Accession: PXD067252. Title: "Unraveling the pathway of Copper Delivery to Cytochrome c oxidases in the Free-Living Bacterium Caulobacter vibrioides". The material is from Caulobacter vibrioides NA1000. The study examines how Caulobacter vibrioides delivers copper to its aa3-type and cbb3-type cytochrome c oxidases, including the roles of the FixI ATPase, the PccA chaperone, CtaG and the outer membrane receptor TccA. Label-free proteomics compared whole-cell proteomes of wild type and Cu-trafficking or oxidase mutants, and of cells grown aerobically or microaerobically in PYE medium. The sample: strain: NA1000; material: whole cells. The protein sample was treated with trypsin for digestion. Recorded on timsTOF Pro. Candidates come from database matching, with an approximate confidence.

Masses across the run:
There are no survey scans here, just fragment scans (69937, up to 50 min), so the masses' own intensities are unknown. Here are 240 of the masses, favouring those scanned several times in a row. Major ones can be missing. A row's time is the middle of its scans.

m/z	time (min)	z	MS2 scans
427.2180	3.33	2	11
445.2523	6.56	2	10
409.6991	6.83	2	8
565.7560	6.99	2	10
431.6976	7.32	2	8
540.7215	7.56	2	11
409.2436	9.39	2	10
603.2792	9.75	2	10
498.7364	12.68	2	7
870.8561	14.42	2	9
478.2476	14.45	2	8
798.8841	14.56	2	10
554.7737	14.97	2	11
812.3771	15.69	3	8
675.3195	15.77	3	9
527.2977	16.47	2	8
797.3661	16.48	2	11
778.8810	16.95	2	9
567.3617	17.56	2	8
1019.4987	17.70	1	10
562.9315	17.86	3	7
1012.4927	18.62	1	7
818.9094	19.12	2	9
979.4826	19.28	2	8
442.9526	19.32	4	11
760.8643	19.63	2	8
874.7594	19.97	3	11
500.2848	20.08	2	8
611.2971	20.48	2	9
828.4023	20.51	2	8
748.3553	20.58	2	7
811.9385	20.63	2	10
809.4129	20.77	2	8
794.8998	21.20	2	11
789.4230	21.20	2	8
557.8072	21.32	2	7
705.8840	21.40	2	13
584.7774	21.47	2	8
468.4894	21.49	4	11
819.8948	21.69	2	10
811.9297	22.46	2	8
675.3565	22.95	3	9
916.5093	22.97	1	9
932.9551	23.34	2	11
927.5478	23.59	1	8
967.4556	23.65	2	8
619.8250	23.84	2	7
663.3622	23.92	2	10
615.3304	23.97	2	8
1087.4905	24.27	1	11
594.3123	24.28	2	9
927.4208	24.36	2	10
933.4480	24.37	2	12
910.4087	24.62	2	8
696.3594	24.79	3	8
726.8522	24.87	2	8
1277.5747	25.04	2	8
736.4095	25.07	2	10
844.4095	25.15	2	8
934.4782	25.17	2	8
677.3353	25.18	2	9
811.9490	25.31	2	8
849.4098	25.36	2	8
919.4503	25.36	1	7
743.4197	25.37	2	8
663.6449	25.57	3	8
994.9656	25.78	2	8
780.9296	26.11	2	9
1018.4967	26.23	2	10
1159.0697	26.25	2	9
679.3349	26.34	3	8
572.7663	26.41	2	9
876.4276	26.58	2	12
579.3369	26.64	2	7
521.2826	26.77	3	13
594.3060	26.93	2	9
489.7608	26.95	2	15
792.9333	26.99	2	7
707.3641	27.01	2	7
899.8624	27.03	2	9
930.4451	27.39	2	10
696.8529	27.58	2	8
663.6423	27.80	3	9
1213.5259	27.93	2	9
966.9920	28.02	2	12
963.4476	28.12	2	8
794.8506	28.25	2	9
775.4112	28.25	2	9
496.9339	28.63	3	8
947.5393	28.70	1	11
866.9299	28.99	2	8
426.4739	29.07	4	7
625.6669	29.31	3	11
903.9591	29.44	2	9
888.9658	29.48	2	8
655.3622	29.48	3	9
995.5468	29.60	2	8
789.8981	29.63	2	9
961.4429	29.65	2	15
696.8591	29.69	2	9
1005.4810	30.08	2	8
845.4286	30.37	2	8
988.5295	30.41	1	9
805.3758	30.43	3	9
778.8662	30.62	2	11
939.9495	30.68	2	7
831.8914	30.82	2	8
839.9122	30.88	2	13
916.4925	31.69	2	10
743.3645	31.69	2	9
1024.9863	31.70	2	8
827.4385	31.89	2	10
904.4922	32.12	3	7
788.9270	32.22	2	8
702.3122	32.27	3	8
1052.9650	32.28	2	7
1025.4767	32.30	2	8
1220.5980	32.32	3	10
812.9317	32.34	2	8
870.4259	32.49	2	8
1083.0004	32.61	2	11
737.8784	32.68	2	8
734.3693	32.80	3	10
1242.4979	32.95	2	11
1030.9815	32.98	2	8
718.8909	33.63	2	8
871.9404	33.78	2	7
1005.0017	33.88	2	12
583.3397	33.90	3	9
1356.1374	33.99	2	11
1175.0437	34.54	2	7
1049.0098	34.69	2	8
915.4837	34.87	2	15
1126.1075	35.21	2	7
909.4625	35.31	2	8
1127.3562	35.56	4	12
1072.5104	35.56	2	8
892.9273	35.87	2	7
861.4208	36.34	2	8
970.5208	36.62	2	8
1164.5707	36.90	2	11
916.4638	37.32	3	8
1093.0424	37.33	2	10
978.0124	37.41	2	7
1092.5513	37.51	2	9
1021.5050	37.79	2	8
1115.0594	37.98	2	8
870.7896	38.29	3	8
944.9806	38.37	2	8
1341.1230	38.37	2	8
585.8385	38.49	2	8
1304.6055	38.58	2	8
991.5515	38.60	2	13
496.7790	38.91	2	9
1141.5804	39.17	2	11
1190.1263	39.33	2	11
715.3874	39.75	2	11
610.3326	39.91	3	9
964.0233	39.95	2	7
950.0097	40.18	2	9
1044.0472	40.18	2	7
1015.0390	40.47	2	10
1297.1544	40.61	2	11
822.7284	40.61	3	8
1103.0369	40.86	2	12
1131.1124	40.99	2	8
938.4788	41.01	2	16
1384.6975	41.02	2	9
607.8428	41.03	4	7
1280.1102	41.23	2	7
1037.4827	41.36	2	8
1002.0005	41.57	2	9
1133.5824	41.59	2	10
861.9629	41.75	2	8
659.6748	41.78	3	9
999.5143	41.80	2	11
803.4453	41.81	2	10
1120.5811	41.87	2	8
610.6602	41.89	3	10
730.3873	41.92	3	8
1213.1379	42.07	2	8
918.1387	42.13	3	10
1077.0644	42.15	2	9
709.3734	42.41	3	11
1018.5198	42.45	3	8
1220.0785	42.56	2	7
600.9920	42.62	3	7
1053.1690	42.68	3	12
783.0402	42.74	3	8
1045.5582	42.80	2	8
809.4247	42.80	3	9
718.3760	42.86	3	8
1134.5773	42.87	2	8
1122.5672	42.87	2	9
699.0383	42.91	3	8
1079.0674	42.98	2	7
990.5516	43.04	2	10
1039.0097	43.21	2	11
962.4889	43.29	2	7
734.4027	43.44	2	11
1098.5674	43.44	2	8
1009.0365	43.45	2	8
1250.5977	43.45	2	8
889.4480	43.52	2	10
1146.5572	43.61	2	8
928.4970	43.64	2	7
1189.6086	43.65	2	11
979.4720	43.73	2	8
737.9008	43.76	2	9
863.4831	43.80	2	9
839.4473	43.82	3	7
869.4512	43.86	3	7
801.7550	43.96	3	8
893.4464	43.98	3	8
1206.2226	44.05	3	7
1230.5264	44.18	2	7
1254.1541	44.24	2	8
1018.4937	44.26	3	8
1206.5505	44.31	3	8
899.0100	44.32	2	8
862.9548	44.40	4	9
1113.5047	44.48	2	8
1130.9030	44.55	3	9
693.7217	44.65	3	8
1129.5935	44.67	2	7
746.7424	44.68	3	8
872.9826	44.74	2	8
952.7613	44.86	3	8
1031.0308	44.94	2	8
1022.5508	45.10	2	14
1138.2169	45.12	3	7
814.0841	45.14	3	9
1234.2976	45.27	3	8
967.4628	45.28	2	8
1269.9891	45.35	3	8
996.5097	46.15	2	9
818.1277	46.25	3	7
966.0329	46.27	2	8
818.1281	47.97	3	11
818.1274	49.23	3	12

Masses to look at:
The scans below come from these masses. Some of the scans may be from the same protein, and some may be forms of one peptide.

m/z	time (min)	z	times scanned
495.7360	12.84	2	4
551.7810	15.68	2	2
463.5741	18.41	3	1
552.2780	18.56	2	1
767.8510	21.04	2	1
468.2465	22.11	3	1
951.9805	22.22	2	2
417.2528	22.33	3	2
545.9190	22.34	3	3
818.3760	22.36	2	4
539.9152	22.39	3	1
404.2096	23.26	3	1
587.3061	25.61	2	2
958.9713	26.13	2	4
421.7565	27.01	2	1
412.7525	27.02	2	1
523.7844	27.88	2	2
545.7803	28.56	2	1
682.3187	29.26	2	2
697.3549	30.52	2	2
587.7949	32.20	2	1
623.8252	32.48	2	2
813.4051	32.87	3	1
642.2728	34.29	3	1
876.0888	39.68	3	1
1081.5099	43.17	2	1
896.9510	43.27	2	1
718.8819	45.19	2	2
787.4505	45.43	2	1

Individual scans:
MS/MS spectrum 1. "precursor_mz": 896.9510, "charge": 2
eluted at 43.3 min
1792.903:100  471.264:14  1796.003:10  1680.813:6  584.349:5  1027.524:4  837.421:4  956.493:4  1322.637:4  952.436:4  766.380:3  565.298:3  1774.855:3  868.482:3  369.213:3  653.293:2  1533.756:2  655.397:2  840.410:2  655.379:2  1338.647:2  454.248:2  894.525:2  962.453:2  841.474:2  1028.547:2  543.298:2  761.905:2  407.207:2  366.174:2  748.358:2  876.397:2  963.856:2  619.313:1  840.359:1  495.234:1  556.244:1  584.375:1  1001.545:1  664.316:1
Putative peptide: LPTGSYFADWALPQAR
Estimated probability: 99%
Close rivals: none in contention
Ions assigned:
1792.903:100(precursor)  471.264:14(y4)  1796.003:10(unassigned)  1680.813:6(unassigned)  584.349:5(y5)  1027.524:4(y9)  837.421:4(b8)  956.493:4(y8)  1322.637:4(b12)  952.436:4(b9)  766.380:3(b7)  565.298:3(unassigned)  1774.855:3(unassigned)  868.482:3(unassigned)  369.213:3(b4)  653.293:2(internal PTGSYF)  1533.756:2(unassigned)  655.397:2(y6)  840.410:2(y15++)  655.379:2(unassigned)  1338.647:2(unassigned)  454.248:2(y4-NH3)  894.525:2(unassigned)  962.453:2(unassigned)  841.474:2(y7)  1028.547:2(unassigned)  543.298:2(unassigned)  761.905:2(unassigned)  407.207:2(unassigned)  366.174:2(unassigned)  748.358:2(b7-H2O)  876.397:2(unassigned)  963.856:2(unassigned)  619.313:1(b6)  840.359:1(unassigned)  495.234:1(unassigned)  556.244:1(unassigned)  584.375:1(unassigned)  1001.545:1(unassigned)  664.316:1(unassigned)

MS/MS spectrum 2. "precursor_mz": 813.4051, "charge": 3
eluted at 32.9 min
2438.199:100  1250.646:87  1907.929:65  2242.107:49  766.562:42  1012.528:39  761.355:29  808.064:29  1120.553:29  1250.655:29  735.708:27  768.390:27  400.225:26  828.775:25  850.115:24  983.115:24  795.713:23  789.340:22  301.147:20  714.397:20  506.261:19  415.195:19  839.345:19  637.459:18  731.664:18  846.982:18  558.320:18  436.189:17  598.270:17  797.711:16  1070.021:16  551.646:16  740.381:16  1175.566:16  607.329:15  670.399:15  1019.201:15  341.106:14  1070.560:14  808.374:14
Putative peptide: AQTVMTEAAGLDPAAPEDAAQKPR
Estimated probability: 90%
Close rivals: none in contention
Ions assigned:
2438.199:100(precursor)  1250.646:87(y12)  1907.929:65(y19)  2242.107:49(unassigned)  766.562:42(unassigned)  1012.528:39(unassigned)  761.355:29(b7)  808.064:29(unassigned)  1120.553:29(unassigned)  1250.655:29(unassigned)  735.708:27(unassigned)  768.390:27(y15++)  400.225:26(b4)  828.775:25(unassigned)  850.115:24(unassigned)  983.115:24(unassigned)  795.713:23(unassigned)  789.340:22(unassigned)  301.147:20(b3)  714.397:20(unassigned)  506.261:19(y9++)  415.195:19(unassigned)  839.345:19(unassigned)  637.459:18(unassigned)  731.664:18(unassigned)  846.982:18(unassigned)  558.320:18(unassigned)  436.189:17(unassigned)  598.270:17(unassigned)  797.711:16(unassigned)  1070.021:16(unassigned)  551.646:16(unassigned)  740.381:16(unassigned)  1175.566:16(y23-NH3++)  607.329:15(unassigned)  670.399:15(y6)  1019.201:15(unassigned)  341.106:14(unassigned)  1070.560:14(unassigned)  808.374:14(unassigned)

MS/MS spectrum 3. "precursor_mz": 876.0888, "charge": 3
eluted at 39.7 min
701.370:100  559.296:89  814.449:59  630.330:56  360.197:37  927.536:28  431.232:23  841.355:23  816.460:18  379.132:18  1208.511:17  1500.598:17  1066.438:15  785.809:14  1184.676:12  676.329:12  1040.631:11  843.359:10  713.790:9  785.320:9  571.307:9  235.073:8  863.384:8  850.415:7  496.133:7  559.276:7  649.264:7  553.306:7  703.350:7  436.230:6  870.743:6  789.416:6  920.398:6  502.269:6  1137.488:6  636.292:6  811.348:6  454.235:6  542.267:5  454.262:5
Putative peptide: SPVSTVC(+57.02)MGM(+15.99)AASM(+15.99)GSLLLAAGAAGQR
Estimated probability: 50%
Close rivals: SPVSTVC(+57.02)M(+15.99)GMAASM(+15.99)GSLLLAAGAAGQR, 45%
Ions assigned for the leading candidate:
701.370:100(y8)  559.296:89(y6)  814.449:59(y9)  630.330:56(y7)  360.197:37(y3)  927.536:28(y10)  431.232:23(y4)  841.355:23(unassigned)  816.460:18(unassigned)  379.132:18(unassigned)  1208.511:17(b12)  1500.598:17(unassigned)  1066.438:15(b10)  785.809:14(unassigned)  1184.676:12(y13)  676.329:12(unassigned)  1040.631:11(y11)  843.359:10(unassigned)  713.790:9(unassigned)  785.320:9(unassigned)  571.307:9(b6)  235.073:8(internal SM(+15.99))  863.384:8(unassigned)  850.415:7(unassigned)  496.133:7(internal C(+57.02)MGM(+15.99))  559.276:7(unassigned)  649.264:7(unassigned)  553.306:7(b6-H2O)  703.350:7(unassigned)  436.230:6(unassigned)  870.743:6(unassigned)  789.416:6(unassigned)  920.398:6(unassigned)  502.269:6(y5)  1137.488:6(b11)  636.292:6(unassigned)  811.348:6(unassigned)  454.235:6(b5-H2O)  542.267:5(y6-NH3)  454.262:5(unassigned)

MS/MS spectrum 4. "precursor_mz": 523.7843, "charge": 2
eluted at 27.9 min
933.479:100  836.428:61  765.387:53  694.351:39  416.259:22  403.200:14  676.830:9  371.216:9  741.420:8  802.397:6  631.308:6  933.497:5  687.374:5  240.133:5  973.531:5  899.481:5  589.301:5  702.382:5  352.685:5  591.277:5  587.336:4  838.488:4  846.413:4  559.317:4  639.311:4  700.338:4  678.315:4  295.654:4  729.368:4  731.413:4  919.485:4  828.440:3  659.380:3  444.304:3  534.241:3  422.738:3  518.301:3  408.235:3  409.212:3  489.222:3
Putative peptide: LPAAYDAGIR
Estimated probability: 99%
Close rivals: none in contention
Ions assigned:
933.479:100(y9)  836.428:61(y8)  765.387:53(y7)  694.351:39(y6)  416.259:22(y4)  403.200:14(internal PAAY)  676.830:9(unassigned)  371.216:9(unassigned)  741.420:8(unassigned)  802.397:6(unassigned)  631.308:6(b6)  933.497:5(unassigned)  687.374:5(unassigned)  240.133:5(internal PAA)  973.531:5(unassigned)  899.481:5(unassigned)  589.301:5(unassigned)  702.382:5(unassigned)  352.685:5(unassigned)  591.277:5(unassigned)  587.336:4(unassigned)  838.488:4(unassigned)  846.413:4(unassigned)  559.317:4(unassigned)  639.311:4(unassigned)  700.338:4(unassigned)  678.315:4(unassigned)  295.654:4(unassigned)  729.368:4(unassigned)  731.413:4(unassigned)  919.485:4(unassigned)  828.440:3(unassigned)  659.380:3(unassigned)  444.304:3(unassigned)  534.241:3(unassigned)  422.738:3(unassigned)  518.301:3(unassigned)  408.235:3(unassigned)  409.212:3(unassigned)  489.222:3(unassigned)

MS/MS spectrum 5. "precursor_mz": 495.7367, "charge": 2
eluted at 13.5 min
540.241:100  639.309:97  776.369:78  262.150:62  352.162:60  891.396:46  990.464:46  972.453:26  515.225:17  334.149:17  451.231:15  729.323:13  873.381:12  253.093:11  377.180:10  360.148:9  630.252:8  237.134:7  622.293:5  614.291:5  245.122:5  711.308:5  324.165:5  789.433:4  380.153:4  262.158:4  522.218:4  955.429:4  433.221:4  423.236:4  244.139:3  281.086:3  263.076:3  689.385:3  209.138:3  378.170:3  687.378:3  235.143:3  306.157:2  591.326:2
Putative peptide: VDHVYDSR
Estimated probability: 99%
Close rivals: none in contention
Ions assigned:
540.241:100(y4)  639.309:97(y5)  776.369:78(y6)  262.150:62(y2)  352.162:60(b3)  891.396:46(y7)  990.464:46(precursor)  972.453:26(unassigned)  515.225:17(internal DHVY)  334.149:17(b3-H2O)  451.231:15(b4)  729.323:13(b6)  873.381:12(y7-H2O)  253.093:11(internal DH)  377.180:10(y3)  360.148:9(y3-NH3)  630.252:8(unassigned)  237.134:7(internal HV)  622.293:5(unassigned)  614.291:5(b5)  245.122:5(y2-NH3)  711.308:5(b6-H2O)  324.165:5(a3)  789.433:4(unassigned)  380.153:4(unassigned)  262.158:4(unassigned)  522.218:4(unassigned)  955.429:4(unassigned)  433.221:4(b4-H2O)  423.236:4(a4)  244.139:3(y2-H2O)  281.086:3(unassigned)  263.076:3(unassigned)  689.385:3(unassigned)  209.138:3(internal HV-CO)  378.170:3(unassigned)  687.378:3(unassigned)  235.143:3(unassigned)  306.157:2(unassigned)  591.326:2(unassigned)

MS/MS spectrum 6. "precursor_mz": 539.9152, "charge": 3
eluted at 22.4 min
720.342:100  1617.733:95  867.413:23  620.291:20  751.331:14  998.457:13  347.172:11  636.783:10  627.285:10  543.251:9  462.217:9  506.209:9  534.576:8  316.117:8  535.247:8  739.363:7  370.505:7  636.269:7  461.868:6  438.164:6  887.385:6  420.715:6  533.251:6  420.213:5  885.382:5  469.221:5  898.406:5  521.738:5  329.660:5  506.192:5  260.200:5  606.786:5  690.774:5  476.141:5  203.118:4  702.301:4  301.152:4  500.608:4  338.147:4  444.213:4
Putative peptide: TLDRD(-18.01)HFMSADEAK
Estimated probability: 40%
Close rivals: TLD(-18.01)RDHFMSADEAK, 40%; T(-18.01)LDRDHFMSADEAK, 10%; something else, 10%
Ions assigned for the leading candidate:
720.342:100(b6)  1617.733:95(precursor)  867.413:23(b7)  620.291:20(y6)  751.331:14(y7)  998.457:13(b8)  347.172:11(unassigned)  636.783:10(unassigned)  627.285:10(unassigned)  543.251:9(b9++)  462.217:9(y4)  506.209:9(internal DRD(-18.01)H)  534.576:8(unassigned)  316.117:8(internal ADE)  535.247:8(unassigned)  739.363:7(unassigned)  370.505:7(unassigned)  636.269:7(b11++)  461.868:6(unassigned)  438.164:6(unassigned)  887.385:6(unassigned)  420.715:6(unassigned)  533.251:6(y5)  420.213:5(unassigned)  885.382:5(unassigned)  469.221:5(unassigned)  898.406:5(y8)  521.738:5(unassigned)  329.660:5(unassigned)  506.192:5(unassigned)  260.200:5(unassigned)  606.786:5(unassigned)  690.774:5(unassigned)  476.141:5(unassigned)  203.118:4(unassigned)  702.301:4(y12++)  301.152:4(unassigned)  500.608:4(unassigned)  338.147:4(unassigned)  444.213:4(y4-H2O)

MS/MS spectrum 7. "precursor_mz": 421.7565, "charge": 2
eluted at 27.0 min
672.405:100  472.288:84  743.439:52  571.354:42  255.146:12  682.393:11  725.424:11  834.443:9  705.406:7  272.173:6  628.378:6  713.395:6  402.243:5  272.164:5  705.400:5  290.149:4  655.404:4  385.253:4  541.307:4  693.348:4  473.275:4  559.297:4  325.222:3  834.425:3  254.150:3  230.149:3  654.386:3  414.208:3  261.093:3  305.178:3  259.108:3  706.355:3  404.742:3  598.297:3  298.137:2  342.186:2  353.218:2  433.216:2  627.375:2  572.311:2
Putative peptide: VATVSLPR
Estimated probability: 99%
Close rivals: none in contention
Ions assigned:
672.405:100(y6)  472.288:84(y4)  743.439:52(y7)  571.354:42(b6)  255.146:12(y2-NH3)  682.393:11(unassigned)  725.424:11(y7-H2O)  834.443:9(unassigned)  705.406:7(unassigned)  272.173:6(y2)  628.378:6(unassigned)  713.395:6(unassigned)  402.243:5(unassigned)  272.164:5(b3)  705.400:5(unassigned)  290.149:4(unassigned)  655.404:4(unassigned)  385.253:4(y3)  541.307:4(unassigned)  693.348:4(unassigned)  473.275:4(unassigned)  559.297:4(unassigned)  325.222:3(unassigned)  834.425:3(unassigned)  254.150:3(b3-H2O)  230.149:3(unassigned)  654.386:3(y6-H2O)  414.208:3(unassigned)  261.093:3(unassigned)  305.178:3(unassigned)  259.108:3(unassigned)  706.355:3(unassigned)  404.742:3(unassigned)  598.297:3(unassigned)  298.137:2(unassigned)  342.186:2(unassigned)  353.218:2(b4-H2O)  433.216:2(unassigned)  627.375:2(unassigned)  572.311:2(unassigned)

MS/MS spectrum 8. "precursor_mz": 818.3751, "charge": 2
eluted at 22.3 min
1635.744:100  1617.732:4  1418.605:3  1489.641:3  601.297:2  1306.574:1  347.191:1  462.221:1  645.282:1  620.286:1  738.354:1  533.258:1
Putative peptide: TLDRDHFMSADEAK
Estimated probability: 90%
Close rivals: none in contention
Ions assigned:
1635.744:100(precursor)  1617.732:4(unassigned)  1418.605:3(b12)  1489.641:3(b13)  601.297:2(b5)  1306.574:1(y11)  347.191:1(y3)  462.221:1(y4)  645.282:1(b11++)  620.286:1(y6)  738.354:1(b6)  533.258:1(y5)

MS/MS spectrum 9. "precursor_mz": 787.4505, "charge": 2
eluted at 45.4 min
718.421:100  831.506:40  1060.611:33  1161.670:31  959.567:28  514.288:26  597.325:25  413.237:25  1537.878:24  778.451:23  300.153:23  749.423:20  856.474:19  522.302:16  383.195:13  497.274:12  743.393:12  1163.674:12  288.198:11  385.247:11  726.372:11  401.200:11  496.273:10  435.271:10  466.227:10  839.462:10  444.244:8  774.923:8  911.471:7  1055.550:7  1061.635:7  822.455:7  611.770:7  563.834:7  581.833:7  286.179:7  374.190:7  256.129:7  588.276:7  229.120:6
Putative peptide: LDALTTQLPVSFLR
Estimated probability: 99%
Close rivals: none in contention
Ions assigned:
718.421:100(y6)  831.506:40(y7)  1060.611:33(y9)  1161.670:31(y10)  959.567:28(y8)  514.288:26(b5)  597.325:25(b6-H2O)  413.237:25(b4)  1537.878:24(unassigned)  778.451:23(precursor-H2O++)  300.153:23(b3)  749.423:20(unassigned)  856.474:19(b8)  522.302:16(y4)  383.195:13(unassigned)  497.274:12(unassigned)  743.393:12(b7)  1163.674:12(unassigned)  288.198:11(y2)  385.247:11(unassigned)  726.372:11(b7-NH3)  401.200:11(internal DALT)  496.273:10(b5-H2O)  435.271:10(y3)  466.227:10(unassigned)  839.462:10(b8-NH3)  444.244:8(internal LTTQ)  774.923:8(unassigned)  911.471:7(unassigned)  1055.550:7(unassigned)  1061.635:7(unassigned)  822.455:7(unassigned)  611.770:7(unassigned)  563.834:7(unassigned)  581.833:7(unassigned)  286.179:7(unassigned)  374.190:7(unassigned)  256.129:7(unassigned)  588.276:7(unassigned)  229.120:6(b2)

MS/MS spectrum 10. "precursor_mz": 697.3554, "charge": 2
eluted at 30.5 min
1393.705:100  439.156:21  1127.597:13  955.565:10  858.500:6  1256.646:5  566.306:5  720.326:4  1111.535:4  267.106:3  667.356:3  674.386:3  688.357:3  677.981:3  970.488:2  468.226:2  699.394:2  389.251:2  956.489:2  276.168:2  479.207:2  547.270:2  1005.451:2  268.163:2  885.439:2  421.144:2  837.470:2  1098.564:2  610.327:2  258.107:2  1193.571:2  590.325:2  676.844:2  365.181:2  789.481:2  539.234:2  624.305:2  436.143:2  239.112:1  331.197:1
Putative peptide: HEGDPALLGDTIR
Estimated probability: 99%
Close rivals: none in contention
Ions assigned:
1393.705:100(precursor)  439.156:21(b4)  1127.597:13(y11)  955.565:10(y9)  858.500:6(y8)  1256.646:5(y12)  566.306:5(unassigned)  720.326:4(b7)  1111.535:4(unassigned)  267.106:3(b2)  667.356:3(unassigned)  674.386:3(y6)  688.357:3(precursor-H2O++)  677.981:3(unassigned)  970.488:2(unassigned)  468.226:2(unassigned)  699.394:2(unassigned)  389.251:2(y3)  956.489:2(unassigned)  276.168:2(unassigned)  479.207:2(unassigned)  547.270:2(unassigned)  1005.451:2(b10)  268.163:2(unassigned)  885.439:2(unassigned)  421.144:2(b4-H2O)  837.470:2(unassigned)  1098.564:2(unassigned)  610.327:2(unassigned)  258.107:2(unassigned)  1193.571:2(unassigned)  590.325:2(unassigned)  676.844:2(unassigned)  365.181:2(unassigned)  789.481:2(unassigned)  539.234:2(unassigned)  624.305:2(unassigned)  436.143:2(unassigned)  239.112:1(a2)  331.197:1(unassigned)

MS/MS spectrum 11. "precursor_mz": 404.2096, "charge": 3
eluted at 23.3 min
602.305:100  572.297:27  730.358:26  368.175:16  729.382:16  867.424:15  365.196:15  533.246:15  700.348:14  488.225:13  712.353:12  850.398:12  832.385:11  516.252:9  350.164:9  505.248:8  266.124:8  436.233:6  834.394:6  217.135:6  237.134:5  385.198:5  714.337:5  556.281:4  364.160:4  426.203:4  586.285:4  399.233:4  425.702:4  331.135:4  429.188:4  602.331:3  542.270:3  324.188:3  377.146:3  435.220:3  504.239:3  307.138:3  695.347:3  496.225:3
Putative peptide: IMVHQPS(-18.01)GGFR
Estimated probability: 90%
Close rivals: none in contention
Ions assigned:
602.305:100(y6)  572.297:27(unassigned)  730.358:26(y7)  368.175:16(internal MVH)  729.382:16(unassigned)  867.424:15(y8)  365.196:15(internal VHQ)  533.246:15(unassigned)  700.348:14(unassigned)  488.225:13(y5-NH3)  712.353:12(y7-H2O)  850.398:12(y8-NH3)  832.385:11(unassigned)  516.252:9(unassigned)  350.164:9(unassigned)  505.248:8(y5)  266.124:8(internal HQ)  436.233:6(y4)  834.394:6(unassigned)  217.135:6(a2)  237.134:5(internal VH)  385.198:5(unassigned)  714.337:5(unassigned)  556.281:4(unassigned)  364.160:4(unassigned)  426.203:4(y8-NH3++ M+1)  586.285:4(unassigned)  399.233:4(unassigned)  425.702:4(y8-NH3++)  331.135:4(unassigned)  429.188:4(unassigned)  602.331:3(unassigned)  542.270:3(unassigned)  324.188:3(unassigned)  377.146:3(unassigned)  435.220:3(unassigned)  504.239:3(unassigned)  307.138:3(unassigned)  695.347:3(unassigned)  496.225:3(unassigned)

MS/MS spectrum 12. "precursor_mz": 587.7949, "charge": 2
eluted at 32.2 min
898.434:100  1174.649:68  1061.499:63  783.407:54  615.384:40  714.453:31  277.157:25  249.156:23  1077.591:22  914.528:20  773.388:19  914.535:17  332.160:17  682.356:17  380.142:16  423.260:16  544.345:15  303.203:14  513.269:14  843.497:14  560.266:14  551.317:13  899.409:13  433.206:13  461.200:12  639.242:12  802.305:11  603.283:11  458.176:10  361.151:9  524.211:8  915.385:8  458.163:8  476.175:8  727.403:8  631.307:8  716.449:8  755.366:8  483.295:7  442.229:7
Putative peptide: IYDTMQYIK
Estimated probability: 99%
Close rivals: none in contention
Ions assigned:
898.434:100(y7)  1174.649:68(unassigned)  1061.499:63(y8)  783.407:54(y6)  615.384:40(unassigned)  714.453:31(unassigned)  277.157:25(b2)  249.156:23(a2)  1077.591:22(unassigned)  914.528:20(unassigned)  773.388:19(unassigned)  914.535:17(unassigned)  332.160:17(unassigned)  682.356:17(y5)  380.142:16(unassigned)  423.260:16(y3)  544.345:15(unassigned)  303.203:14(unassigned)  513.269:14(unassigned)  843.497:14(unassigned)  560.266:14(unassigned)  551.317:13(y4)  899.409:13(unassigned)  433.206:13(unassigned)  461.200:12(unassigned)  639.242:12(unassigned)  802.305:11(unassigned)  603.283:11(unassigned)  458.176:10(unassigned)  361.151:9(internal TMQ)  524.211:8(unassigned)  915.385:8(b7)  458.163:8(unassigned)  476.175:8(unassigned)  727.403:8(unassigned)  631.307:8(unassigned)  716.449:8(unassigned)  755.366:8(unassigned)  483.295:7(unassigned)  442.229:7(unassigned)

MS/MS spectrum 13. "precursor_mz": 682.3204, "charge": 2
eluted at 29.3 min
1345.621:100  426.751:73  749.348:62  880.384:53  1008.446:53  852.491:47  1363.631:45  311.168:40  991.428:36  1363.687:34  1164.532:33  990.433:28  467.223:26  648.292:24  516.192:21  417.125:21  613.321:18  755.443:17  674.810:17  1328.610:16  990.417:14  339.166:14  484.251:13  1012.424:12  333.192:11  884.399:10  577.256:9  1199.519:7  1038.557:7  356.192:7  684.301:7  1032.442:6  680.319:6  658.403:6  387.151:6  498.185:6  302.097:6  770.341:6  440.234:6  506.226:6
Putative peptide: QAGVQMTADEWK
Estimated probability: 99%
Close rivals: none in contention
Ions assigned:
1345.621:100(unassigned)  426.751:73(unassigned)  749.348:62(y6)  880.384:53(y7)  1008.446:53(y8)  852.491:47(unassigned)  1363.631:45(precursor)  311.168:40(unassigned)  991.428:36(unassigned)  1363.687:34(unassigned)  1164.532:33(y10)  990.433:28(y8-H2O)  467.223:26(b5-NH3)  648.292:24(y5)  516.192:21(unassigned)  417.125:21(unassigned)  613.321:18(unassigned)  755.443:17(unassigned)  674.810:17(unassigned)  1328.610:16(unassigned)  990.417:14(unassigned)  339.166:14(b4-NH3)  484.251:13(b5)  1012.424:12(unassigned)  333.192:11(y2)  884.399:10(b9-H2O)  577.256:9(y4)  1199.519:7(b11-H2O)  1038.557:7(unassigned)  356.192:7(b4)  684.301:7(unassigned)  1032.442:6(unassigned)  680.319:6(unassigned)  658.403:6(unassigned)  387.151:6(unassigned)  498.185:6(unassigned)  302.097:6(unassigned)  770.341:6(b8-NH3)  440.234:6(unassigned)  506.226:6(unassigned)

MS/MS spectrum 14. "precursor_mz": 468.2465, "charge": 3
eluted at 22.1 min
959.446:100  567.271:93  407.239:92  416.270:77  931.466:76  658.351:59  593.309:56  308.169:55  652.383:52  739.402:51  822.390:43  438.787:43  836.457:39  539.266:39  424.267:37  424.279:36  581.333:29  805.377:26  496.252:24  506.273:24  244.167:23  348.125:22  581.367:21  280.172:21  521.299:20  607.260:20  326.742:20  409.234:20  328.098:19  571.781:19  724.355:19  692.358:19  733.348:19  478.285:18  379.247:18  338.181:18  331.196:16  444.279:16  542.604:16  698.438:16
Putative peptide: HGLVC(+57.02)PSAHISPK
Estimated probability: 99%
Close rivals: none in contention
Ions assigned:
959.446:100(b9)  567.271:93(b5)  407.239:92(b4)  416.270:77(unassigned)  931.466:76(unassigned)  658.351:59(unassigned)  593.309:56(unassigned)  308.169:55(b3)  652.383:52(y6)  739.402:51(y7)  822.390:43(b8)  438.787:43(unassigned)  836.457:39(y8)  539.266:39(y10-H2O++)  424.267:37(unassigned)  424.279:36(unassigned)  581.333:29(y5)  805.377:26(unassigned)  496.252:24(unassigned)  506.273:24(internal PSAHI)  244.167:23(y2)  348.125:22(unassigned)  581.367:21(unassigned)  280.172:21(a3)  521.299:20(unassigned)  607.260:20(unassigned)  326.742:20(unassigned)  409.234:20(unassigned)  328.098:19(unassigned)  571.781:19(unassigned)  724.355:19(unassigned)  692.358:19(unassigned)  733.348:19(b7-H2O)  478.285:18(unassigned)  379.247:18(unassigned)  338.181:18(internal HIS)  331.196:16(y3)  444.279:16(y4)  542.604:16(unassigned)  698.438:16(unassigned)

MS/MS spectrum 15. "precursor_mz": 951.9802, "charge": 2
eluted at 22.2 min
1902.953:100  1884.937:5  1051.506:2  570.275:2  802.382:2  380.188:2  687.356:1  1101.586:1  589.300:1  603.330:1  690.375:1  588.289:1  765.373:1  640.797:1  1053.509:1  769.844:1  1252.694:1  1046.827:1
Putative peptide: EIHHAVDPAKSDDVLEK
Estimated probability: 90%
Close rivals: none in contention
Ions assigned:
1902.953:100(precursor)  1884.937:5(unassigned)  1051.506:2(unassigned)  570.275:2(b5-H2O)  802.382:2(b7)  380.188:2(b3)  687.356:1(b6)  1101.586:1(y10)  589.300:1(unassigned)  603.330:1(y5)  690.375:1(unassigned)  588.289:1(b5)  765.373:1(unassigned)  640.797:1(unassigned)  1053.509:1(unassigned)  769.844:1(unassigned)  1252.694:1(unassigned)  1046.827:1(unassigned)

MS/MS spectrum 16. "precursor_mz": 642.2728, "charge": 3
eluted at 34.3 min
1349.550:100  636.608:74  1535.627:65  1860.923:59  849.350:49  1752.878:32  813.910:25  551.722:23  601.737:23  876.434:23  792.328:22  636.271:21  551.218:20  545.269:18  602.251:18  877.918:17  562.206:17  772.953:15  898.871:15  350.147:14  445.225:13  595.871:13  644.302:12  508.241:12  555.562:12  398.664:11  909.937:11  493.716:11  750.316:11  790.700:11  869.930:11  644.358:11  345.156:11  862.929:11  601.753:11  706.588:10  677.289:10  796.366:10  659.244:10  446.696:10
Putative peptide: QGGFWFTDHGC(+57.02)STPDGR
Estimated probability: 99%
Close rivals: none in contention
Ions assigned:
1349.550:100(y12)  636.608:74(precursor-NH3+++)  1535.627:65(y13)  1860.923:59(unassigned)  849.350:49(y8)  1752.878:32(unassigned)  813.910:25(unassigned)  551.722:23(y10++ M+1)  601.737:23(unassigned)  876.434:23(unassigned)  792.328:22(y7)  636.271:21(precursor-H2O+++)  551.218:20(y10++)  545.269:18(y5)  602.251:18(unassigned)  877.918:17(unassigned)  562.206:17(unassigned)  772.953:15(unassigned)  898.871:15(y16++)  350.147:14(unassigned)  445.225:13(unassigned)  595.871:13(unassigned)  644.302:12(unassigned)  508.241:12(unassigned)  555.562:12(unassigned)  398.664:11(unassigned)  909.937:11(unassigned)  493.716:11(y9++)  750.316:11(unassigned)  790.700:11(unassigned)  869.930:11(unassigned)  644.358:11(unassigned)  345.156:11(unassigned)  862.929:11(unassigned)  601.753:11(y11++)  706.588:10(unassigned)  677.289:10(unassigned)  796.366:10(unassigned)  659.244:10(unassigned)  446.696:10(unassigned)

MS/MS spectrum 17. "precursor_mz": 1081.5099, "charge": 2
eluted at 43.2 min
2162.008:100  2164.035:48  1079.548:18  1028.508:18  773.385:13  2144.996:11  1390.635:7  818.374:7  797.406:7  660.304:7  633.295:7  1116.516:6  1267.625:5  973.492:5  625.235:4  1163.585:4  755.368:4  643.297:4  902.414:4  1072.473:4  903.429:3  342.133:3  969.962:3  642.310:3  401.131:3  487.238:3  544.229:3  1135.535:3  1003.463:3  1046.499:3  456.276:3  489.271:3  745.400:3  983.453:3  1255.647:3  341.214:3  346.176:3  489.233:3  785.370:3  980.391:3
Putative peptide: GC(+57.02)DITLIETMPLGEVDQDR
Estimated probability: 90%
Close rivals: none in contention
Ions assigned:
2162.008:100(precursor)  2164.035:48(unassigned)  1079.548:18(unassigned)  1028.508:18(y9)  773.385:13(b7)  2144.996:11(unassigned)  1390.635:7(unassigned)  818.374:7(y7)  797.406:7(unassigned)  660.304:7(b6)  633.295:7(unassigned)  1116.516:6(b10-H2O)  1267.625:5(unassigned)  973.492:5(unassigned)  625.235:4(unassigned)  1163.585:4(unassigned)  755.368:4(b7-H2O)  643.297:4(unassigned)  902.414:4(b8)  1072.473:4(unassigned)  903.429:3(unassigned)  342.133:3(unassigned)  969.962:3(unassigned)  642.310:3(unassigned)  401.131:3(unassigned)  487.238:3(unassigned)  544.229:3(unassigned)  1135.535:3(unassigned)  1003.463:3(b9)  1046.499:3(unassigned)  456.276:3(unassigned)  489.271:3(unassigned)  745.400:3(unassigned)  983.453:3(unassigned)  1255.647:3(unassigned)  341.214:3(unassigned)  346.176:3(unassigned)  489.233:3(unassigned)  785.370:3(unassigned)  980.391:3(unassigned)

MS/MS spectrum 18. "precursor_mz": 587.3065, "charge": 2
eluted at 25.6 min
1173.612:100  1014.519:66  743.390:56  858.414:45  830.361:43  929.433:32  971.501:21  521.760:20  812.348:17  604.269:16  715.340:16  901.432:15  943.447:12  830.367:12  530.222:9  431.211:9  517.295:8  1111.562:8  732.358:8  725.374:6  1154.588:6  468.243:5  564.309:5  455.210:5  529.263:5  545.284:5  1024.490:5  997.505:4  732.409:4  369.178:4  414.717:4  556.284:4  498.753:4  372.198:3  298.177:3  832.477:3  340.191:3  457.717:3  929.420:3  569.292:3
Putative peptide: TTLDPELQEK
Estimated probability: 90%
Close rivals: none in contention
Ions assigned:
1173.612:100(unassigned)  1014.519:66(unassigned)  743.390:56(y6)  858.414:45(y7)  830.361:43(unassigned)  929.433:32(unassigned)  971.501:21(y8)  521.760:20(unassigned)  812.348:17(unassigned)  604.269:16(unassigned)  715.340:16(unassigned)  901.432:15(unassigned)  943.447:12(unassigned)  830.367:12(unassigned)  530.222:9(unassigned)  431.211:9(b4)  517.295:8(y4)  1111.562:8(unassigned)  732.358:8(unassigned)  725.374:6(y6-H2O)  1154.588:6(unassigned)  468.243:5(internal PELQ)  564.309:5(unassigned)  455.210:5(internal LDPE)  529.263:5(unassigned)  545.284:5(unassigned)  1024.490:5(unassigned)  997.505:4(unassigned)  732.409:4(unassigned)  369.178:4(unassigned)  414.717:4(unassigned)  556.284:4(unassigned)  498.753:4(unassigned)  372.198:3(y6++)  298.177:3(b3-H2O)  832.477:3(unassigned)  340.191:3(unassigned)  457.717:3(unassigned)  929.420:3(unassigned)  569.292:3(unassigned)

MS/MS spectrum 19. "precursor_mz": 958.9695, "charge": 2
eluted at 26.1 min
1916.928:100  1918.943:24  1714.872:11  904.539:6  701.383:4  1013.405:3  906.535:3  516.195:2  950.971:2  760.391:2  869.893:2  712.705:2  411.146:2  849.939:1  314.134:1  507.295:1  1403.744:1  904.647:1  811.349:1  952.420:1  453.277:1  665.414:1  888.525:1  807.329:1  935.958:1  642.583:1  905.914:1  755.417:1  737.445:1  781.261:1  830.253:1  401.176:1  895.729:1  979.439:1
Putative peptide: SDPTDPADDVPAAPAPKPR
Estimated probability: 60%
Close rivals: something else, 40%
Ions assigned:
1916.928:100(precursor)  1918.943:24(unassigned)  1714.872:11(y17)  904.539:6(y9)  701.383:4(y14++)  1013.405:3(b10)  906.535:3(unassigned)  516.195:2(b5)  950.971:2(unassigned)  760.391:2(unassigned)  869.893:2(unassigned)  712.705:2(unassigned)  411.146:2(unassigned)  849.939:1(unassigned)  314.134:1(unassigned)  507.295:1(unassigned)  1403.744:1(unassigned)  904.647:1(unassigned)  811.349:1(unassigned)  952.420:1(unassigned)  453.277:1(unassigned)  665.414:1(y6)  888.525:1(unassigned)  807.329:1(unassigned)  935.958:1(unassigned)  642.583:1(unassigned)  905.914:1(unassigned)  755.417:1(unassigned)  737.445:1(unassigned)  781.261:1(unassigned)  830.253:1(unassigned)  401.176:1(unassigned)  895.729:1(unassigned)  979.439:1(unassigned)

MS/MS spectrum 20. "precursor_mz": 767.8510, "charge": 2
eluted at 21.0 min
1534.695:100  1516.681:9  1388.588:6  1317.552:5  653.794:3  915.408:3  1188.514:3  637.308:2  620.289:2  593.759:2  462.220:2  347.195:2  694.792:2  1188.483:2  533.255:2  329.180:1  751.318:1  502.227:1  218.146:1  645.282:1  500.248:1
Against scan 8, this peptide measures about 101.05 Da lighter. Recurring here: that scan's y3, y4, y5 and y6. Shifted by that mass: that scan's b5 to 500.248 (b4 here), b6 to 637.308 (b5 here), b12 to 1317.552 (b11 here), b13 to 1388.588 (b12 here).
Putative peptide: LDRDHFMSADEAK
Estimated probability: 99%
Close rivals: none in contention
Ions assigned:
1534.695:100(precursor)  1516.681:9(unassigned)  1388.588:6(b12)  1317.552:5(b11)  653.794:3(y11++)  915.408:3(b7)  1188.514:3(b10)  637.308:2(b5)  620.289:2(y6)  593.759:2(unassigned)  462.220:2(y4)  347.195:2(y3)  694.792:2(b12++)  1188.483:2(unassigned)  533.255:2(y5)  329.180:1(y3-H2O)  751.318:1(y7)  502.227:1(unassigned)  218.146:1(y2)  645.282:1(y11-NH3++)  500.248:1(b4)

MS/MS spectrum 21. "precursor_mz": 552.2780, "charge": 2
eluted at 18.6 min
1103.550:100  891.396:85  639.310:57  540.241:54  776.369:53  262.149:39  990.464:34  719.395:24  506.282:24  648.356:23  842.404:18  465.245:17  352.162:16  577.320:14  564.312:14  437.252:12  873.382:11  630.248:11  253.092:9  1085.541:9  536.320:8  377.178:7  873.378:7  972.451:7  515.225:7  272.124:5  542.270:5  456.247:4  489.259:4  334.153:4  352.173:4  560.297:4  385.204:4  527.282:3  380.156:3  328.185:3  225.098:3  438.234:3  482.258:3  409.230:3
Compared with scan 5, this peptide measures about 113.08 Da heavier. The peaks in common include that scan's y2, y3, y4, y5, y6 and y7. Shifted by that mass: that scan's b3 to 465.245 (b4 here), b4 to 564.312 (b5 here), b6 to 842.404 (b7 here).
Putative peptide: LVDHVYDSR
Estimated probability: 99%
Close rivals: none in contention
Ions assigned:
1103.550:100(precursor)  891.396:85(y7)  639.310:57(y5)  540.241:54(y4)  776.369:53(y6)  262.149:39(y2)  990.464:34(y8)  719.395:24(unassigned)  506.282:24(unassigned)  648.356:23(unassigned)  842.404:18(b7)  465.245:17(b4)  352.162:16(internal VDH)  577.320:14(unassigned)  564.312:14(b5)  437.252:12(a4)  873.382:11(y7-H2O)  630.248:11(unassigned)  253.092:9(internal DH)  1085.541:9(unassigned)  536.320:8(a5)  377.178:7(y3)  873.378:7(unassigned)  972.451:7(y8-H2O)  515.225:7(internal DHVY)  272.124:5(unassigned)  542.270:5(unassigned)  456.247:4(unassigned)  489.259:4(unassigned)  334.153:4(unassigned)  352.173:4(unassigned)  560.297:4(unassigned)  385.204:4(unassigned)  527.282:3(unassigned)  380.156:3(unassigned)  328.185:3(b3)  225.098:3(internal DH-CO)  438.234:3(unassigned)  482.258:3(unassigned)  409.230:3(unassigned)

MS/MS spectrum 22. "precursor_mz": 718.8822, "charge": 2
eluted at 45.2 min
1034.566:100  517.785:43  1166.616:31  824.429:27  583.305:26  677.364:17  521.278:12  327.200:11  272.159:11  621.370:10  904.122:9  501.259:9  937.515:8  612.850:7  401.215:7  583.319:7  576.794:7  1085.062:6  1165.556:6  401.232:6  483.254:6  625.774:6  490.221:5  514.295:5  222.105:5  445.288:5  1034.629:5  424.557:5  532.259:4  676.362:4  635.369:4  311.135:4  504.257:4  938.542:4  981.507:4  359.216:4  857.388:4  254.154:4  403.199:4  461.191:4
Putative peptide: SAIMPIFYIPER
Estimated probability: 99%
Close rivals: none in contention
Ions assigned:
1034.566:100(y8)  517.785:43(y8++)  1166.616:31(unassigned)  824.429:27(y6)  583.305:26(y9++)  677.364:17(y5)  521.278:12(internal PIFY)  327.200:11(unassigned)  272.159:11(b3)  621.370:10(unassigned)  904.122:9(unassigned)  501.259:9(unassigned)  937.515:8(y7)  612.850:7(unassigned)  401.215:7(y3)  583.319:7(unassigned)  576.794:7(unassigned)  1085.062:6(unassigned)  1165.556:6(unassigned)  401.232:6(unassigned)  483.254:6(unassigned)  625.774:6(unassigned)  490.221:5(unassigned)  514.295:5(y4)  222.105:5(unassigned)  445.288:5(unassigned)  1034.629:5(unassigned)  424.557:5(unassigned)  532.259:4(unassigned)  676.362:4(unassigned)  635.369:4(unassigned)  311.135:4(unassigned)  504.257:4(unassigned)  938.542:4(unassigned)  981.507:4(unassigned)  359.216:4(unassigned)  857.388:4(unassigned)  254.154:4(b3-H2O)  403.199:4(b4)  461.191:4(unassigned)

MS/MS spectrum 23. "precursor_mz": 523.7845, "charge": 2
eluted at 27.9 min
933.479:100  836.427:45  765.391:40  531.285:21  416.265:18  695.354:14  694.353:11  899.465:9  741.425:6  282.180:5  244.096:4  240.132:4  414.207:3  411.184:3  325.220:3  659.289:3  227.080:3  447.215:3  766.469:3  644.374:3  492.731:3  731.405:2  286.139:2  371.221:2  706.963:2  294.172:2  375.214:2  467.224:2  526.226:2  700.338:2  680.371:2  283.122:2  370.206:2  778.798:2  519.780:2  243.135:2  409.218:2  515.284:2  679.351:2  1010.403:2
Same precursor as scan 4 and at about the same time. Shared peaks include that scan's y4, y6, y7, y8 and y9.
Putative peptide: LPAAYDAGIR
Estimated probability: 99%
Close rivals: none in contention
Ions assigned:
933.479:100(y9)  836.427:45(y8)  765.391:40(y7)  531.285:21(y5)  416.265:18(y4)  695.354:14(unassigned)  694.353:11(y6)  899.465:9(unassigned)  741.425:6(unassigned)  282.180:5(b3)  244.096:4(unassigned)  240.132:4(internal PAA)  414.207:3(unassigned)  411.184:3(unassigned)  325.220:3(unassigned)  659.289:3(unassigned)  227.080:3(unassigned)  447.215:3(unassigned)  766.469:3(unassigned)  644.374:3(unassigned)  492.731:3(unassigned)  731.405:2(unassigned)  286.139:2(unassigned)  371.221:2(unassigned)  706.963:2(unassigned)  294.172:2(unassigned)  375.214:2(unassigned)  467.224:2(unassigned)  526.226:2(unassigned)  700.338:2(unassigned)  680.371:2(unassigned)  283.122:2(unassigned)  370.206:2(unassigned)  778.798:2(unassigned)  519.780:2(unassigned)  243.135:2(unassigned)  409.218:2(unassigned)  515.284:2(unassigned)  679.351:2(unassigned)  1010.403:2(unassigned)

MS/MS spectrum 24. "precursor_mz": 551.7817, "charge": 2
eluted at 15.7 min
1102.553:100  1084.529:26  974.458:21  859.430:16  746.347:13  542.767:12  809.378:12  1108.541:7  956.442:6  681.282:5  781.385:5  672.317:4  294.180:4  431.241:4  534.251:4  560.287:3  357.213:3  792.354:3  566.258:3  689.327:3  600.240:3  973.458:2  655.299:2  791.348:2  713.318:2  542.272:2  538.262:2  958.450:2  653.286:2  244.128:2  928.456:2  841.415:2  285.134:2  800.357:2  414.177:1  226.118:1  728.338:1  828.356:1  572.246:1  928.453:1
Putative peptide: no confident match

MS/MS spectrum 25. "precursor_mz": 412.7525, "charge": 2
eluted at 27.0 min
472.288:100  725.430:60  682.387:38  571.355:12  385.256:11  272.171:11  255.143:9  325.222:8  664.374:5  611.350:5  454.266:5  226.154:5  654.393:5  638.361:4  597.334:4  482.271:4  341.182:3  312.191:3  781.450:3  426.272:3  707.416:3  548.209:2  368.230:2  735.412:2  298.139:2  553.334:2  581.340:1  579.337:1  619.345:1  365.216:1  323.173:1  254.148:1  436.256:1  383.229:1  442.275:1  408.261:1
Relative to scan 7, this peptide measures about 18.01 Da lighter. The peaks in common include that scan's y2, y3 and y4. Moved by the same mass: that scan's b6 to 553.334, y6 to 654.393, y7 to 725.430.
Putative peptide: VAT(-18.01)VSLPR
Estimated probability: 90%
Close rivals: none in contention
Ions assigned:
472.288:100(y4)  725.430:60(y7)  682.387:38(unassigned)  571.355:12(y5)  385.256:11(y3)  272.171:11(y2)  255.143:9(y2-NH3)  325.222:8(unassigned)  664.374:5(unassigned)  611.350:5(unassigned)  454.266:5(unassigned)  226.154:5(a3)  654.393:5(y6)  638.361:4(unassigned)  597.334:4(unassigned)  482.271:4(unassigned)  341.182:3(internal AT(-18.01)VS)  312.191:3(unassigned)  781.450:3(unassigned)  426.272:3(unassigned)  707.416:3(y7-H2O)  548.209:2(unassigned)  368.230:2(y3-NH3)  735.412:2(unassigned)  298.139:2(unassigned)  553.334:2(b6)  581.340:1(unassigned)  579.337:1(unassigned)  619.345:1(unassigned)  365.216:1(unassigned)  323.173:1(unassigned)  254.148:1(b3)  436.256:1(unassigned)  383.229:1(internal T(-18.01)VSL)  442.275:1(unassigned)  408.261:1(unassigned)

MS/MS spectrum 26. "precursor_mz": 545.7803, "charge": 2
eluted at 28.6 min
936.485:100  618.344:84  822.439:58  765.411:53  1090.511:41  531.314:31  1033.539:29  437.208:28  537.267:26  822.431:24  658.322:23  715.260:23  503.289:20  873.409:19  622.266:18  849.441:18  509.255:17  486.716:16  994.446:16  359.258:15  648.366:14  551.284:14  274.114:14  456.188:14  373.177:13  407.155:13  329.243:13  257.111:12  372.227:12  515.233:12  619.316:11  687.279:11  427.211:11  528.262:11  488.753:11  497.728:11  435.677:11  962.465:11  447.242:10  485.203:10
Putative peptide: GPNGFSGDLVK
Estimated probability: 99%
Close rivals: none in contention
Ions assigned:
936.485:100(y9)  618.344:84(y6)  822.439:58(y8)  765.411:53(y7)  1090.511:41(unassigned)  531.314:31(y5)  1033.539:29(y10)  437.208:28(unassigned)  537.267:26(precursor-NH3++)  822.431:24(unassigned)  658.322:23(unassigned)  715.260:23(b8-NH3)  503.289:20(unassigned)  873.409:19(unassigned)  622.266:18(unassigned)  849.441:18(unassigned)  509.255:17(unassigned)  486.716:16(unassigned)  994.446:16(unassigned)  359.258:15(y3)  648.366:14(unassigned)  551.284:14(unassigned)  274.114:14(unassigned)  456.188:14(b5-NH3)  373.177:13(unassigned)  407.155:13(internal FSGD)  329.243:13(unassigned)  257.111:12(unassigned)  372.227:12(unassigned)  515.233:12(unassigned)  619.316:11(unassigned)  687.279:11(unassigned)  427.211:11(unassigned)  528.262:11(unassigned)  488.753:11(unassigned)  497.728:11(unassigned)  435.677:11(unassigned)  962.465:11(unassigned)  447.242:10(unassigned)  485.203:10(unassigned)

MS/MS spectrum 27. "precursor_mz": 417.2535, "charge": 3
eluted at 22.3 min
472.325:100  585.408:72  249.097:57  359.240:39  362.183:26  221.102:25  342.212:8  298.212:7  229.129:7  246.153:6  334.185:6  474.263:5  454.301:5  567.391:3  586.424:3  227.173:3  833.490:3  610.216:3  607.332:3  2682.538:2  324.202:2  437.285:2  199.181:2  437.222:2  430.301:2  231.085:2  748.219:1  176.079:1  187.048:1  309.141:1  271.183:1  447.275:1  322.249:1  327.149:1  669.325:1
Putative peptide: LVGGRSLLHAAR
Estimated probability: 30%
Close rivals: something else, 70%
Ions assigned:
472.325:100(unassigned)  585.408:72(unassigned)  249.097:57(unassigned)  359.240:39(unassigned)  362.183:26(unassigned)  221.102:25(unassigned)  342.212:8(b7++)  298.212:7(unassigned)  229.129:7(y2-NH3)  246.153:6(y2)  334.185:6(unassigned)  474.263:5(unassigned)  454.301:5(unassigned)  567.391:3(unassigned)  586.424:3(unassigned)  227.173:3(unassigned)  833.490:3(unassigned)  610.216:3(unassigned)  607.332:3(unassigned)  2682.538:2(unassigned)  324.202:2(unassigned)  437.285:2(unassigned)  199.181:2(unassigned)  437.222:2(y4-NH3)  430.301:2(unassigned)  231.085:2(unassigned)  748.219:1(unassigned)  176.079:1(unassigned)  187.048:1(unassigned)  309.141:1(unassigned)  271.183:1(unassigned)  447.275:1(unassigned)  322.249:1(unassigned)  327.149:1(unassigned)  669.325:1(unassigned)

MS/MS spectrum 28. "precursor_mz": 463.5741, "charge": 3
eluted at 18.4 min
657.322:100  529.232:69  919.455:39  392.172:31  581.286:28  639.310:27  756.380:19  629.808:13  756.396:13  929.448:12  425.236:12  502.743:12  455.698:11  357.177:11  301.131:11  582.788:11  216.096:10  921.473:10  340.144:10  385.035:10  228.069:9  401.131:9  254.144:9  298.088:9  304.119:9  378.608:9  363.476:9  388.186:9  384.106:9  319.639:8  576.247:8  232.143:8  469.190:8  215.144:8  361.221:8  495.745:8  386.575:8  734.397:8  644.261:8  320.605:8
Putative peptide: LNEIYVKHC(+57.02)GR
Estimated probability: 99%
Close rivals: none in contention
Ions assigned:
657.322:100(y5)  529.232:69(y4)  919.455:39(y7)  392.172:31(y3)  581.286:28(y9++)  639.310:27(unassigned)  756.380:19(unassigned)  629.808:13(y10-NH3++)  756.396:13(y6)  929.448:12(unassigned)  425.236:12(unassigned)  502.743:12(unassigned)  455.698:11(unassigned)  357.177:11(b3)  301.131:11(unassigned)  582.788:11(unassigned)  216.096:10(unassigned)  921.473:10(unassigned)  340.144:10(unassigned)  385.035:10(unassigned)  228.069:9(unassigned)  401.131:9(unassigned)  254.144:9(unassigned)  298.088:9(unassigned)  304.119:9(unassigned)  378.608:9(unassigned)  363.476:9(unassigned)  388.186:9(unassigned)  384.106:9(unassigned)  319.639:8(unassigned)  576.247:8(unassigned)  232.143:8(y2)  469.190:8(unassigned)  215.144:8(unassigned)  361.221:8(unassigned)  495.745:8(unassigned)  386.575:8(unassigned)  734.397:8(unassigned)  644.261:8(unassigned)  320.605:8(unassigned)

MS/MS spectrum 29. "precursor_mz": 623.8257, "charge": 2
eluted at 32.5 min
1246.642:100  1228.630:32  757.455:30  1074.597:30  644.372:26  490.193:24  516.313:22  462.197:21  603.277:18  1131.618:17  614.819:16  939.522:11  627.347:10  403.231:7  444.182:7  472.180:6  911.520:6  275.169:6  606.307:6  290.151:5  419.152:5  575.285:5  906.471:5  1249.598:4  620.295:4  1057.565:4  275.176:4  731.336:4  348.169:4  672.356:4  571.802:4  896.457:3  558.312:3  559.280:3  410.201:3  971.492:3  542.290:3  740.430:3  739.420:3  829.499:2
Putative peptide: not identified

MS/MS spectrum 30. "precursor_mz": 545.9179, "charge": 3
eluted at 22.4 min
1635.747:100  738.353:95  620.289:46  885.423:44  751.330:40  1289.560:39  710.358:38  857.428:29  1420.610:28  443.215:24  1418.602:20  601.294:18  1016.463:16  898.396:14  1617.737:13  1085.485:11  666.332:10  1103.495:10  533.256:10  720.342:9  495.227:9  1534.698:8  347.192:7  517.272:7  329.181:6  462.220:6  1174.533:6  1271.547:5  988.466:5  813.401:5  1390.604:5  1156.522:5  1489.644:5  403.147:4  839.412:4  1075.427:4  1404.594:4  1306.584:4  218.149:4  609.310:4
The same neutral mass as scan 8, at another charge and at about the same time. Shared peaks include that scan's b6, b12, b13, y3, y4, y5, y6 and y11.
Putative peptide: TLDRDHFMSADEAK
Estimated probability: 99%
Close rivals: none in contention
Ions assigned:
1635.747:100(precursor)  738.353:95(b6)  620.289:46(y6)  885.423:44(b7)  751.330:40(y7)  1289.560:39(b11)  710.358:38(a6)  857.428:29(a7)  1420.610:28(unassigned)  443.215:24(b7++)  1418.602:20(b12)  601.294:18(b5)  1016.463:16(b8)  898.396:14(y8)  1617.737:13(unassigned)  1085.485:11(b9-H2O)  666.332:10(unassigned)  1103.495:10(b9)  533.256:10(y5)  720.342:9(b6-H2O)  495.227:9(unassigned)  1534.698:8(y13)  347.192:7(y3)  517.272:7(unassigned)  329.181:6(y3-H2O)  462.220:6(y4)  1174.533:6(b10)  1271.547:5(b11-H2O)  988.466:5(a8)  813.401:5(unassigned)  1390.604:5(a12)  1156.522:5(b10-H2O)  1489.644:5(b13)  403.147:4(internal SADE)  839.412:4(unassigned)  1075.427:4(unassigned)  1404.594:4(y12-NH3)  1306.584:4(y11)  218.149:4(y2)  609.310:4(unassigned)

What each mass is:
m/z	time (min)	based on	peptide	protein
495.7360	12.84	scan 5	VDHVYDSR	clpP
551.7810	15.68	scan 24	unassigned	-
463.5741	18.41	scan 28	LNEIYVKHC(+57.02)GR	clpP
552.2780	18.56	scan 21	LVDHVYDSR	clpP
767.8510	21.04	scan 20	LDRDHFMSADEAK	clpP
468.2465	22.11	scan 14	HGLVC(+57.02)PSAHISPK	Xylose isomerase family protein (A0A0H3C817)
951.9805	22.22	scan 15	EIHHAVDPAKSDDVLEK	Integral membrane protein (A0A0H3C4C4)
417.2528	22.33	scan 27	LVGGRSLLHAAR (only a guess)	LytR/AlgR-family transcriptional regulator (A0A0H3C432), if the peptide is right
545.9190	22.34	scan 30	TLDRDHFMSADEAK	clpP
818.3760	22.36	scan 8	TLDRDHFMSADEAK	clpP
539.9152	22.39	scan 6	TLDRD(-18.01)HFMSADEAK (site uncertain)	clpP
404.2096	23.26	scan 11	IMVHQPS(-18.01)GGFR	clpP
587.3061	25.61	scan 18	TTLDPELQEK	pbp1A
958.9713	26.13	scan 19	SDPTDPADDVPAAPAPKPR (uncertain)	pbp1A, if the peptide is right
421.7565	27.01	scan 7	VATVSLPR	Trypsin (P00761) of Sus scrofa, a contaminant
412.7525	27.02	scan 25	VAT(-18.01)VSLPR	Trypsin (P00761) of Sus scrofa, a contaminant
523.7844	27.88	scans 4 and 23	LPAAYDAGIR	Xylose isomerase family protein (A0A0H3C817)
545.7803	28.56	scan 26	GPNGFSGDLVK	Xylose isomerase family protein (A0A0H3C817)
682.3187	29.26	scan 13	QAGVQMTADEWK	Xylose isomerase family protein (A0A0H3C817)
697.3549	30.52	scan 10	HEGDPALLGDTIR	AraC-family transcriptional regulator (A0A0H3CCK2)
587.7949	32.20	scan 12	IYDTMQYIK	clpP
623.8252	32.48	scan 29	unassigned	-
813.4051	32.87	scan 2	AQTVMTEAAGLDPAAPEDAAQKPR	pbp1A
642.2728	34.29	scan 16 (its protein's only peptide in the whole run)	QGGFWFTDHGC(+57.02)STPDGR	Gluconolactonase (A0A0H3CBG7) (rests on one peptide)
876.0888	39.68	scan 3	SPVSTVC(+57.02)MGM(+15.99)AASM(+15.99)GSLLLAAGAAGQR (site uncertain)	clpP
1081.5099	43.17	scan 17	GC(+57.02)DITLIETMPLGEVDQDR	moaA
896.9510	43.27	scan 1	LPTGSYFADWALPQAR	pbp1A
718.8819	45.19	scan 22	SAIMPIFYIPER	Xylose isomerase family protein (A0A0H3C817)
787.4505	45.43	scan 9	LDALTTQLPVSFLR	LytR/AlgR-family transcriptional regulator (A0A0H3C432)

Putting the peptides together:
- Scans 1, 2 and 18: 3 peptides of Multimodular transpeptidase-transglycosylase PBP 1A (pbp1A, A0A0H3C701). These scans cover residues 27-50, 421-436 and 450-459 of its 794 residues. Scan 19 may belong here too.
- Scans 3, 5, 6, 8, 11, 12, 20, 21, 28 and 30: 8 peptides of ATP-dependent Clp protease proteolytic subunit (clpP, B8GX16). These scans cover residues 85-120, 128-138, 158-168, 176-189 and 193-201 of its 209 residues.
- Scans 4, 13, 14, 22, 23 and 26: 5 peptides of Xylose isomerase family protein (CCNA_01701, A0A0H3C817). These scans cover residues 106-129, 141-152, 160-171 and 289-298 of its 328 residues.